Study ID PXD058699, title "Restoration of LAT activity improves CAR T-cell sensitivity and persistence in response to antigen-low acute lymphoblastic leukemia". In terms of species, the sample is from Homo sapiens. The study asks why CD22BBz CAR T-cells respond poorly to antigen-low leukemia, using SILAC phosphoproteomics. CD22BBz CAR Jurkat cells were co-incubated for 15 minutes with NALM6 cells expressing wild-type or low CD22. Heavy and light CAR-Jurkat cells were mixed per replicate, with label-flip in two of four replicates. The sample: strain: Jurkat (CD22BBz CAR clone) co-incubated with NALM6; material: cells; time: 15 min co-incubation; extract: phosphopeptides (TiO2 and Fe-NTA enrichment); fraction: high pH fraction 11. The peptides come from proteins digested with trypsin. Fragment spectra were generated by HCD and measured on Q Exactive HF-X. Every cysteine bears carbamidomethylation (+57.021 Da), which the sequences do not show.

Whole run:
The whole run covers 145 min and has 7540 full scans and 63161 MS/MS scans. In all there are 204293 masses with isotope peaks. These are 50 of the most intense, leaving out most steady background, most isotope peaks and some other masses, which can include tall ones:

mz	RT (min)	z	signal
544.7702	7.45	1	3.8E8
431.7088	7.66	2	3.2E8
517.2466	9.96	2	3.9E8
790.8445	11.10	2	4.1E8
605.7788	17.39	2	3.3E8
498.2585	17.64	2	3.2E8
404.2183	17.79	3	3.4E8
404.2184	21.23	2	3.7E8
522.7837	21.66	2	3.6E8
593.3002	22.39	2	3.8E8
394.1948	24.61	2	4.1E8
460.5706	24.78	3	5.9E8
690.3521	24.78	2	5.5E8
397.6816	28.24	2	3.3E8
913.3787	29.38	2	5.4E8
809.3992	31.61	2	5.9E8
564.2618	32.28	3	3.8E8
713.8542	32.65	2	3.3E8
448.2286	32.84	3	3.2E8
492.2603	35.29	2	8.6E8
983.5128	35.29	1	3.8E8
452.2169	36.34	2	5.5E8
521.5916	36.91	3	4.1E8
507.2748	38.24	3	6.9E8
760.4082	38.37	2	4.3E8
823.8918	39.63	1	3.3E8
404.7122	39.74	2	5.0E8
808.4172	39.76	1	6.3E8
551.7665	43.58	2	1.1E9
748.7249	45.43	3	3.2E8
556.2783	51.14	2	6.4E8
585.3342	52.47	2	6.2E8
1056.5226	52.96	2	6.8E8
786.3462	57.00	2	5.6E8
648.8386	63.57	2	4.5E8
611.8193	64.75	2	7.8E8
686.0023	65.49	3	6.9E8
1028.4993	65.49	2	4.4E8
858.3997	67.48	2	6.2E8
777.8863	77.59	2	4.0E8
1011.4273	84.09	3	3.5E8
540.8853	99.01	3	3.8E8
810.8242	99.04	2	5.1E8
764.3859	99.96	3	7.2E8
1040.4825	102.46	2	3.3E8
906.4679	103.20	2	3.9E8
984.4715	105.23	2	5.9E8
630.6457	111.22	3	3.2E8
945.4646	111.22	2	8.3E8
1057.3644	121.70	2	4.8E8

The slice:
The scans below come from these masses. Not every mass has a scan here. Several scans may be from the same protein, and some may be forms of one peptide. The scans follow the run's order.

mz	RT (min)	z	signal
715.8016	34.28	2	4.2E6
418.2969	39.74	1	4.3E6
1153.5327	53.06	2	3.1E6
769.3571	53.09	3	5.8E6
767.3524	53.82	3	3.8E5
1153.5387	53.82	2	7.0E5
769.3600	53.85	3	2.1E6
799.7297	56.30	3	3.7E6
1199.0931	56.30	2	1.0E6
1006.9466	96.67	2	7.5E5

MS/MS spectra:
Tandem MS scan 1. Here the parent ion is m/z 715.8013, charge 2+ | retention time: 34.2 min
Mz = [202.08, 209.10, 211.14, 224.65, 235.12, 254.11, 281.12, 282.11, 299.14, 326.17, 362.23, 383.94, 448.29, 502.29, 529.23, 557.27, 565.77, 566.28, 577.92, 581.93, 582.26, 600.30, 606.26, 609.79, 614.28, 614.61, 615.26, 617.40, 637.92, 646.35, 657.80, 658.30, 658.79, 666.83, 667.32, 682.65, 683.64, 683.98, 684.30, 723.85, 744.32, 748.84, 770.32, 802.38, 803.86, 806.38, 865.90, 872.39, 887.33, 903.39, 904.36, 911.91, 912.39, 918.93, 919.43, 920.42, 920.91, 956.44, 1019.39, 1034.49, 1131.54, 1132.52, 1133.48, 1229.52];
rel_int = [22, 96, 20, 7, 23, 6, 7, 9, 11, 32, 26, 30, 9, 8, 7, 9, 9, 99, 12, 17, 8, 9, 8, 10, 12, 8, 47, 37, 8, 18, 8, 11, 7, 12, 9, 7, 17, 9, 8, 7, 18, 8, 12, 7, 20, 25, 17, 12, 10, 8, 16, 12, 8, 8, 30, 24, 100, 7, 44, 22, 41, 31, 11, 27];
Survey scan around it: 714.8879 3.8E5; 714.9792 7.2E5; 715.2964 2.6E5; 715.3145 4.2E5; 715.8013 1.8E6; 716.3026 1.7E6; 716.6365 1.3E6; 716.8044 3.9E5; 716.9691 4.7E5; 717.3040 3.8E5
Interpretation: NSPLDCGSAS[+79.9663]PNK[+4.0251]
ID confidence: very strong
Peak identities:
b2	202.08
b3-18	281.12
b3-17	282.11
b3	299.14
PLD internal	326.17
y3	362.23
y5-98	502.29
y4	529.23
y11-98^2	566.28
y5-18	582.26
y11-18^2	606.26
y12-98^2	609.79
y11^2	615.26
y7-98	646.35
y7	744.32
y8-98	806.38
y8-17	887.33
y8	904.36
y9	1019.39
y10-98	1034.49
y11-98	1131.54
y11	1229.52

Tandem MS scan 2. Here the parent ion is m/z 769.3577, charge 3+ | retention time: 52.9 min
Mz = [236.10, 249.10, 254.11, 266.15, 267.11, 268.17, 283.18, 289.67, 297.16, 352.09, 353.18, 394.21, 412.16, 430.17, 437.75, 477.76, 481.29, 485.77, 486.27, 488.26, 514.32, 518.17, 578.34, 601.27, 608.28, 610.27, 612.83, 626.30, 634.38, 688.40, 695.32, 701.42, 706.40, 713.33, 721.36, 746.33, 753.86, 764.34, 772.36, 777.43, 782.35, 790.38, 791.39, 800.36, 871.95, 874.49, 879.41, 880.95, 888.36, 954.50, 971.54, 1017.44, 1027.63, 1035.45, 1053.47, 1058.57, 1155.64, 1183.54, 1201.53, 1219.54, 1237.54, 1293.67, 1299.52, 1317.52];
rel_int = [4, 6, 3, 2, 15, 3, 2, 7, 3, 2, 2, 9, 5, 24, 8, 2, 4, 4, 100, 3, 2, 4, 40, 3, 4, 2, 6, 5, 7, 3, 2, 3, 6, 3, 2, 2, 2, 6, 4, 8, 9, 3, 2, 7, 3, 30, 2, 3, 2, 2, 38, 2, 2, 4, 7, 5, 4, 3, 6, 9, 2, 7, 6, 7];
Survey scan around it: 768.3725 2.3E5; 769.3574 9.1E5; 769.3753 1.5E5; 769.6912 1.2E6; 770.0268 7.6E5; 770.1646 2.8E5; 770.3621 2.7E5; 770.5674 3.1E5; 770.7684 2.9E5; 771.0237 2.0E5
Interpretation: EHYPVSSPSS[+79.9663]PSPPAQPGGVSR[+6.0201]
ID confidence: strong
Not ruled out: EHYPVSSPS[+79.9663]SPSPPAQPGGVSR[+6.0201] [very weak]
The site of the modification is ambiguous.
Peak identities under the best match:
b2-18	249.10
PPA internal	266.15
b2	267.11
y2	268.17
y6^2	289.67
PAQ internal	297.16
PSS[+79.9663] internal	352.09
SPPA internal	353.18
PPAQ internal	394.21
b3-18	412.16
b3	430.17
y9^2	437.75
y10-17^2	477.76
y5	481.29
y10^2	486.27
y6	578.34
b5-18	608.28
y13-98^2	612.83
b5	626.30
b6-18	695.32
y7	706.40
b6	713.33
y15^2	753.86
a7	772.36
y8	777.43
b7-18	782.35
b7	800.36
y9	874.49
y10	971.54
b10-98	1053.47
y11	1058.57
b12-18	1317.52

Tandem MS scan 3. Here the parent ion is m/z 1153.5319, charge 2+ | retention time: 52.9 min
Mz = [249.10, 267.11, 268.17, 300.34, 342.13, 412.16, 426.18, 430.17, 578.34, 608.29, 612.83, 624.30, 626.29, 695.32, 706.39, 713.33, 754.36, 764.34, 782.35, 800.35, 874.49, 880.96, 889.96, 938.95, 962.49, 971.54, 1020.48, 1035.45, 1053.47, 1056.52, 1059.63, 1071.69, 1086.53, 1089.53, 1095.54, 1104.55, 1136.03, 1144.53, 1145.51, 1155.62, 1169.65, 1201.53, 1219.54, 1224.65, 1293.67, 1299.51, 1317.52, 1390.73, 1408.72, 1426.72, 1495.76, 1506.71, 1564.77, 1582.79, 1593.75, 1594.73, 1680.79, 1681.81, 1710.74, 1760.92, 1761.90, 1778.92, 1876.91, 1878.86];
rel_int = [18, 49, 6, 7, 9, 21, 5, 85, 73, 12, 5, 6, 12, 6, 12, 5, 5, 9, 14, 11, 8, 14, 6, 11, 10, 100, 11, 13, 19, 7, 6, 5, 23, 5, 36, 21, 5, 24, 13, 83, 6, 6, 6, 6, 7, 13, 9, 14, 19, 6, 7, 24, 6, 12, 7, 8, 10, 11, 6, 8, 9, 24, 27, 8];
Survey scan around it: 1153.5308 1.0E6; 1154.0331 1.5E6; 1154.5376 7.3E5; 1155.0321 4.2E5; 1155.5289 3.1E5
Same neutral mass as scan 2, at another charge and at about the same time. The peaks in common include scan 2's b5, b6, b7, y2, y6, y7, y9 and y10.
Interpretation: EHYPVSSPSS[+79.9663]PSPPAQPGGVSR[+6.0201]
ID confidence: very strong
Peak identities:
b2-18	249.10
b2	267.11
y2	268.17
b3-18	412.16
b3	430.17
y6	578.34
b5-18	608.29
y13-98^2	612.83
b5	626.29
b6-18	695.32
y7	706.39
b6	713.33
b7-18	782.35
b7	800.35
y9	874.49
y19-98^2	889.96
y19^2	938.95
y10	971.54
y20^2	1020.48
b10-98	1053.47
prec-98^2	1104.55
prec-18^2	1144.53
y12	1155.62
y13-98	1224.65
b12-18	1317.52
y15-98	1408.72
y16-98	1495.76
y15	1506.71
y17-98	1582.79
y16	1593.75
y17	1680.79
b16-18	1710.74
y19-98	1778.92
y19	1876.91

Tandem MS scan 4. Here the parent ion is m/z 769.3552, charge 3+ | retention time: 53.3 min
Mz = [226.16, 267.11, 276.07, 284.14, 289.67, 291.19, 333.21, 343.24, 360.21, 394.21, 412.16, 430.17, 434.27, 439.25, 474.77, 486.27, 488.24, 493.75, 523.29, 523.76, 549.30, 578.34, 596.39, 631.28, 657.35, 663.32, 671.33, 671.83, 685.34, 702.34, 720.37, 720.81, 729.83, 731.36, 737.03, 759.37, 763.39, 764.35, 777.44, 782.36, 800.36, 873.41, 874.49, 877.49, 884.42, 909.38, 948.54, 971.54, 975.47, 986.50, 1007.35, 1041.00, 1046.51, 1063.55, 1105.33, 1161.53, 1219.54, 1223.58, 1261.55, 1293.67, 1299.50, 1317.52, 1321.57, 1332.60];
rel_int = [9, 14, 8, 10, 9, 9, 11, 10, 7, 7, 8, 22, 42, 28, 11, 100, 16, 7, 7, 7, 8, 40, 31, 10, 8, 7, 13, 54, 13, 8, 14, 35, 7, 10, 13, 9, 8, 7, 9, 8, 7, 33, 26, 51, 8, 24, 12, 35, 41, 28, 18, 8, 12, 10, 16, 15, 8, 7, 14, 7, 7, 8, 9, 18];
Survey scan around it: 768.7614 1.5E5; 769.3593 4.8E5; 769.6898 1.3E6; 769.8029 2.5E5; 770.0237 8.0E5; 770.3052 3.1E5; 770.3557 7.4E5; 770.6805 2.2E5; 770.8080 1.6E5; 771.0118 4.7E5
Same neutral mass as scan 3, in a different charge state and at about the same time. The peaks in common include scan 3's b2, b3, b7, y6, y9 and y10.
Interpretation: EHYPVSSPSS[+79.9663]PSPPAQPGGVSR[+6.0201]
ID confidence: weak
Not ruled out: EHYPVSSPS[+79.9663]SPSPPAQPGGVSR[+6.0201] [very weak]; EHYPVSSPSSPS[+79.9663]PPAQPGGVSR[+6.0201] [very weak]
The site of the modification is ambiguous.
Peak identities under the best match:
b2	267.11
y6^2	289.67
PPAQ internal	394.21
b3-18	412.16
b3	430.17
y10^2	486.27
y6	578.34
y8	777.44
b7-18	782.36
b7	800.36
y9	874.49
y10	971.54
b12-18	1317.52

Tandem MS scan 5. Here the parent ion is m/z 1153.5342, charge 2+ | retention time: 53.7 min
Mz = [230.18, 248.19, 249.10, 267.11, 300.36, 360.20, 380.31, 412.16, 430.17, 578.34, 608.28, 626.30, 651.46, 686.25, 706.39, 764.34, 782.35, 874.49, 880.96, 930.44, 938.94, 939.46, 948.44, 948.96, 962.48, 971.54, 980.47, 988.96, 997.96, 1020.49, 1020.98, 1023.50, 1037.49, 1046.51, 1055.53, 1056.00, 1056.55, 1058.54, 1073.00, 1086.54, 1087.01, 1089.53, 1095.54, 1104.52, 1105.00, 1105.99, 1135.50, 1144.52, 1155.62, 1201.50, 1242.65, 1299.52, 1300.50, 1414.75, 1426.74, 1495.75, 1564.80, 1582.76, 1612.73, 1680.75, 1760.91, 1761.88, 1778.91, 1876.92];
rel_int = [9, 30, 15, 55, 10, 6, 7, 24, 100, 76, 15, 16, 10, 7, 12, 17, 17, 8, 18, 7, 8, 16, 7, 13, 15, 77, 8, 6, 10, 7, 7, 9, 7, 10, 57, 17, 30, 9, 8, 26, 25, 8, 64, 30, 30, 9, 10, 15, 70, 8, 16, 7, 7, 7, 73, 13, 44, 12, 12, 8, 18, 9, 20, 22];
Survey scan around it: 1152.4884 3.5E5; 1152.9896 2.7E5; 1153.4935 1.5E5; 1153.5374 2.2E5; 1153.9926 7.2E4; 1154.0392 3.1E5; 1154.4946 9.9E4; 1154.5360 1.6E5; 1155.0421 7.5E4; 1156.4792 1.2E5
The same neutral mass as scan 2, in a different charge state. A modification may sit on another residue here, which would move the fragments between the two sites. The peaks in common include scan 2's b2, b3, b5, y6, y7, y9 and y10.
Interpretation: EHYPVSS[+79.9663]PSSPSPPAQPGGVSR[+6.0201]
ID confidence: strong
Not ruled out: EHYPVS[+79.9663]SPSSPSPPAQPGGVSR[+6.0201] [very weak]
The site of the modification is ambiguous.
Peak identities under the best match:
b2-18	249.10
b2	267.11
b3-18	412.16
b3	430.17
y6	578.34
b5-18	608.28
b5	626.30
y7	706.39
b7-98	782.35
y9	874.49
y19-17^2	930.44
y19^2	938.94
y10	971.54
y20^2	1020.49
prec-18^2	1144.52
y12	1155.62
y13	1242.65
y15	1426.74
y16-98	1495.75
y17	1680.75
y19-98	1778.91
y19	1876.92

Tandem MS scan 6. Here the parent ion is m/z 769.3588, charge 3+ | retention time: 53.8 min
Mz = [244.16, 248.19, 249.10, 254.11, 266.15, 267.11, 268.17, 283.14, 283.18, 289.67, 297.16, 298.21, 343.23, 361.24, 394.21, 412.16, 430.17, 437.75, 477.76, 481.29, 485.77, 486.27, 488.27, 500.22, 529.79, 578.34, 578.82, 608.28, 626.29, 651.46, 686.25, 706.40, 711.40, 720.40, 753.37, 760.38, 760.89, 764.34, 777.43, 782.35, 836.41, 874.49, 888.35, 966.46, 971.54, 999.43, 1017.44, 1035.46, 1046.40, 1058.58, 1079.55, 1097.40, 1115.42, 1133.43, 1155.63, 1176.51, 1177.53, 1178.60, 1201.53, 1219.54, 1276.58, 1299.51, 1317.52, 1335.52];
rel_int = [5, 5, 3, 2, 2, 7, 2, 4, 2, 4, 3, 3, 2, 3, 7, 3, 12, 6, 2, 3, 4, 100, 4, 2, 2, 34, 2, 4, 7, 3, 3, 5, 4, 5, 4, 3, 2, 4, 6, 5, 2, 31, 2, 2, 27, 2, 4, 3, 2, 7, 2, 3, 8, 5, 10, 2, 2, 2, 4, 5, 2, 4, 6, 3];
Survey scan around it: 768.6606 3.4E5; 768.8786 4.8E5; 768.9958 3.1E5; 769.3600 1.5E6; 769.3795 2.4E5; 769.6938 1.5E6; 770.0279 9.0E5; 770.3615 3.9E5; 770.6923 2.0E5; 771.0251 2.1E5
Same neutral mass as scan 5, in a different charge state and at about the same time. The peaks in common include that scan's b2, b3, b5, y6, y7, y9, y10 and y12.
Interpretation: EHYPVSS[+79.9663]PSSPSPPAQPGGVSR[+6.0201]
ID confidence: weak
Not ruled out: EHYPVS[+79.9663]SPSSPSPPAQPGGVSR[+6.0201] [very weak]
The site of the modification is ambiguous.
Peak identities under the best match:
b2-18	249.10
PPA internal	266.15
b2	267.11
y2	268.17
y6^2	289.67
PAQ internal	297.16
PPAQ internal	394.21
b3-18	412.16
b3	430.17
y9^2	437.75
y10-17^2	477.76
y5	481.29
y10^2	486.27
y11^2	529.79
y6	578.34
b5-18	608.28
b5	626.29
y7	706.40
y8	777.43
b7-98	782.35
y9	874.49
y10	971.54
b9-18	1046.40
y11	1058.58
b10-18	1133.43
y12	1155.63
b12-18	1317.52
b12	1335.52

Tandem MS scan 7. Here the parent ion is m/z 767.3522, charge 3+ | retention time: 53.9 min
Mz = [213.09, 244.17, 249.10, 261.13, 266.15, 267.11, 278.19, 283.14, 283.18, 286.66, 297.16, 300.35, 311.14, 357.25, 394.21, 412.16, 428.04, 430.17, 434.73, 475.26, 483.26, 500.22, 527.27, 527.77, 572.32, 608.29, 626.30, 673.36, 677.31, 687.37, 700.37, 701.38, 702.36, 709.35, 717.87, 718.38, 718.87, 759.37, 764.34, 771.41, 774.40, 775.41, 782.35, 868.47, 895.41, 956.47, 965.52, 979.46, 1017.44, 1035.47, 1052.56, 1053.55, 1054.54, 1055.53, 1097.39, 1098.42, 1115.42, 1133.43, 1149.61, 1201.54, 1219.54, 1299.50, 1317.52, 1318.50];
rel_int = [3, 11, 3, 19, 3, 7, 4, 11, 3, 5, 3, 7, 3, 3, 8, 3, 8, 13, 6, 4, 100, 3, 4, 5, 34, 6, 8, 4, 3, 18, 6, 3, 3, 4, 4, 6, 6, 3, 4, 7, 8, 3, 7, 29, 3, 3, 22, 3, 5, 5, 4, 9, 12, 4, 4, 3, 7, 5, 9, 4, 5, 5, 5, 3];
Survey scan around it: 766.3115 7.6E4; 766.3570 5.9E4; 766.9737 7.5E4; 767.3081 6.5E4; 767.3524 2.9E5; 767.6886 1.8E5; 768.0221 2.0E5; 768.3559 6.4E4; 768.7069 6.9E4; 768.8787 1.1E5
Interpretation: EHYPVSS[+79.9663]PSSPSPPAQPGGVSR
ID confidence: weak
Not ruled out: EHYPVS[+79.9663]SPSSPSPPAQPGGVSR [very weak]; EHYPVSSPSS[+79.9663]PSPPAQPGGVSR [very weak]; EHYPVSSPS[+79.9663]SPSPPAQPGGVSR [very weak]
The site of the modification is ambiguous.
Peak identities under the best match:
b2-18	249.10
PPA internal	266.15
b2	267.11
y6^2	286.66
PAQ internal	297.16
PPAQ internal	394.21
b3-18	412.16
b3	430.17
y9^2	434.73
y5	475.26
y10^2	483.26
y6	572.32
b5-18	608.29
b5	626.30
y7	700.37
y8	771.41
b7-98	782.35
y9	868.47
y10	965.52
y11	1052.56
b10-18	1133.43
y12	1149.61
b12-18	1317.52

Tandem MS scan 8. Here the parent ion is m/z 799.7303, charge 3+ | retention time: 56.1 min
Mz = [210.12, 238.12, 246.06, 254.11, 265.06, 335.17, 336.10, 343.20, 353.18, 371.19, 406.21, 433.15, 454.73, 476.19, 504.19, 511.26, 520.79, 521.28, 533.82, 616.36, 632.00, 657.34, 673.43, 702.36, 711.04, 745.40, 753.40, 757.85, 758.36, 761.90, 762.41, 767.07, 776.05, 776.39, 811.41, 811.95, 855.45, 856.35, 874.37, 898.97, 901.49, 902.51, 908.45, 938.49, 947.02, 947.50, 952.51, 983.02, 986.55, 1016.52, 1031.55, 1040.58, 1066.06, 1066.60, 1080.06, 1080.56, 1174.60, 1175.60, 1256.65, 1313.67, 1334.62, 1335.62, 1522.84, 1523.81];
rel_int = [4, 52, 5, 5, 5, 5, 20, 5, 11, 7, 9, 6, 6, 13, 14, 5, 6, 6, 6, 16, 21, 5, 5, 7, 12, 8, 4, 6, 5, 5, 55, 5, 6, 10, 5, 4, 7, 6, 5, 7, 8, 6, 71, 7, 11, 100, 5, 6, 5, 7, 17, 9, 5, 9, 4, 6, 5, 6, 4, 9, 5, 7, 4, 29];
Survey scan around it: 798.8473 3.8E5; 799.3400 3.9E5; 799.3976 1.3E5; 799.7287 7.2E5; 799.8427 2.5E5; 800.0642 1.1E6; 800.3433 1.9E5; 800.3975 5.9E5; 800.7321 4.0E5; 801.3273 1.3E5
Interpretation: APS[+79.9663]PAPSSVPLGSEK[+4.0251]PSNVSQDR[+6.0201]
ID confidence: very strong
Peak identities:
b3-98	238.12
PS[+79.9663] internal	265.06
b4-98	335.17
b3	336.10
PAPS internal	353.18
PSSV internal	371.19
y7^2	406.21
b4	433.15
y8^2	454.73
a5	476.19
b5	504.19
y4	511.26
y9^2	520.79
PLGSEK[+4.0251] internal	616.36
y12^2	657.34
y14-18^2	753.40
y14^2	762.41
prec-98^3	767.07
y22^3	776.05
b9-98	776.39
y7	811.41
y15^2	811.95
y16^2	855.45
b9-18	856.35
b9	874.37
y17^2	898.97
y8	908.45
b20-98^2	938.49
y18^2	947.50
y19^2	983.02
y20^2	1031.55
y9	1040.58
y21-98^2	1066.06
y11	1256.65
y12	1313.67
y14	1523.81

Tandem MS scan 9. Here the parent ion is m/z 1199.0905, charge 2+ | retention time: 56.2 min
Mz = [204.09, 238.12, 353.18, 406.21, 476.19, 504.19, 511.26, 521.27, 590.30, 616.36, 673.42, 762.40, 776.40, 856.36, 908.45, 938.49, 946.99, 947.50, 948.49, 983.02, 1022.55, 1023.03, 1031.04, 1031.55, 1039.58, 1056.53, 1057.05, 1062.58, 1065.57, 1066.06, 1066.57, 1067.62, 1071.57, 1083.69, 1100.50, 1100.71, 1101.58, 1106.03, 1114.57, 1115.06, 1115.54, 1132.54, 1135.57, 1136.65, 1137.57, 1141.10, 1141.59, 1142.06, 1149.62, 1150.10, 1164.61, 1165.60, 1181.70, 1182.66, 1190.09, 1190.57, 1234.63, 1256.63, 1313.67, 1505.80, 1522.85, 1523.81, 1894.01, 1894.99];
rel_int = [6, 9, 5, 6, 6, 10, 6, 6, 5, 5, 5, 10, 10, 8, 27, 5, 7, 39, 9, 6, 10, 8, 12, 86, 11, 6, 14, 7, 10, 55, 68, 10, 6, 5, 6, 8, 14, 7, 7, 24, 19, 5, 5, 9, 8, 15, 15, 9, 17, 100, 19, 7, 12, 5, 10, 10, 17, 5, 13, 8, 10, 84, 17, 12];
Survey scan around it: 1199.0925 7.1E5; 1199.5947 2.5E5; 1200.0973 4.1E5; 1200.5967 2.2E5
Same neutral mass as scan 8, at another charge and at about the same time. Shared peaks include that scan's y8, y11, y12, y14, y14^2, y18^2, y19^2 and y20^2.
Interpretation: APS[+79.9663]PAPSSVPLGSEK[+4.0251]PSNVSQDR[+6.0201]
ID confidence: very strong
Peak identities:
b3-98	238.12
PAPS internal	353.18
b5-98	406.21
a5	476.19
b5	504.19
y4	511.26
b7-98	590.30
PLGSEK[+4.0251] internal	616.36
y14^2	762.40
b9-98	776.40
b9-18	856.36
y8	908.45
b20-98^2	938.49
y18^2	947.50
y19^2	983.02
y9-18	1022.55
y20-17^2	1023.03
y20^2	1031.55
y21-98^2	1066.06
b22-17^2	1100.50
y21-18^2	1106.03
y22-98^2	1114.57
y21^2	1115.06
prec-98^2	1150.10
prec-18^2	1190.09
prec-17^2	1190.57
y11	1256.63
y12	1313.67
y14-18	1505.80
y14	1523.81
y18	1894.01

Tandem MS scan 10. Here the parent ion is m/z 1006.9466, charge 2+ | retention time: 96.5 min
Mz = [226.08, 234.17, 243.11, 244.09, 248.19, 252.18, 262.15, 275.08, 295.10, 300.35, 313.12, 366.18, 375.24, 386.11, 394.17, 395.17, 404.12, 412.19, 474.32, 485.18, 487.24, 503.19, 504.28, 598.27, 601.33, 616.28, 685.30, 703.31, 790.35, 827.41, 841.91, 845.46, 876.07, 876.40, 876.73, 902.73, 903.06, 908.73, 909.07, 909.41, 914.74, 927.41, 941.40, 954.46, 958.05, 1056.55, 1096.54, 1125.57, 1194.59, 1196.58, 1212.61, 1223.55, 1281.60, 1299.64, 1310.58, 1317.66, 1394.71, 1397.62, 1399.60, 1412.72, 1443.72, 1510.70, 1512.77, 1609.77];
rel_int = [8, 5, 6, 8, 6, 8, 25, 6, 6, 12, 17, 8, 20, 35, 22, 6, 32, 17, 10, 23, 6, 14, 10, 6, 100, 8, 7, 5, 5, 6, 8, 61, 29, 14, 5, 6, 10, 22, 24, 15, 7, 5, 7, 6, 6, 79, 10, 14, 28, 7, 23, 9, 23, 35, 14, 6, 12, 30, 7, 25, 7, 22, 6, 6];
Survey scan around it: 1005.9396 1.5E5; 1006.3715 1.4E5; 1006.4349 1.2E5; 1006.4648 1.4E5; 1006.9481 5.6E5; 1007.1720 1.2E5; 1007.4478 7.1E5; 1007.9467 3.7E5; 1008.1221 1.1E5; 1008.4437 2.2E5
Interpretation: ENCVLSSS[+79.9663]PNPFPEISR
ID confidence: very strong
Peak identities:
b2-18	226.08
b2	244.09
y2	262.15
NC internal	275.08
y3	375.24
b3-18	386.11
b3	404.12
b4-18	485.18
b4	503.19
y4	504.28
b5-18	598.27
y5	601.33
b5	616.28
b6-18	685.30
b6	703.31
b7	790.35
y7	845.46
y15-18^2	876.40
y9	1056.55
y10-98	1125.57
y11-98	1212.61
y10	1223.55
y12-98	1299.64
y11	1310.58
y12	1397.62
y13-98	1412.72
y13	1510.70
y14	1609.77

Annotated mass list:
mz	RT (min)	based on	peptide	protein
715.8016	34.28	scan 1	NSPLDCGSAS[+79.9663]PNK[+4.0251]	ANKRD17
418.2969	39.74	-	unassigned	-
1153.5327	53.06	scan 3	EHYPVSSPSS[+79.9663]PSPPAQPGGVSR[+6.0201]	ANKRD17
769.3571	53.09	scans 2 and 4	EHYPVSSPSS[+79.9663]PSPPAQPGGVSR[+6.0201] (site uncertain)	ANKRD17
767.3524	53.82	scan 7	EHYPVSS[+79.9663]PSSPSPPAQPGGVSR (site uncertain)	ANKRD17
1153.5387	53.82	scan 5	EHYPVSS[+79.9663]PSSPSPPAQPGGVSR[+6.0201] (site uncertain)	ANKRD17
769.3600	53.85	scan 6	EHYPVSS[+79.9663]PSSPSPPAQPGGVSR[+6.0201] (site uncertain)	ANKRD17
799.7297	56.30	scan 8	APS[+79.9663]PAPSSVPLGSEK[+4.0251]PSNVSQDR[+6.0201]	ANKRD17
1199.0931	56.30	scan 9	APS[+79.9663]PAPSSVPLGSEK[+4.0251]PSNVSQDR[+6.0201]	ANKRD17
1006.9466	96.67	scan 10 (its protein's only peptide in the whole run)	ENCVLSSS[+79.9663]PNPFPEISR	ZNF8 (rests on one peptide)

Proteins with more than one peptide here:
- Scans 1, 2, 3, 4, 5, 6, 7, 8 and 9: 3 peptides of Ankyrin repeat domain-containing protein 17 (ANKRD17, O75179). These scans cover residues 2036-2070 and 2399-2421 of its 2603 residues.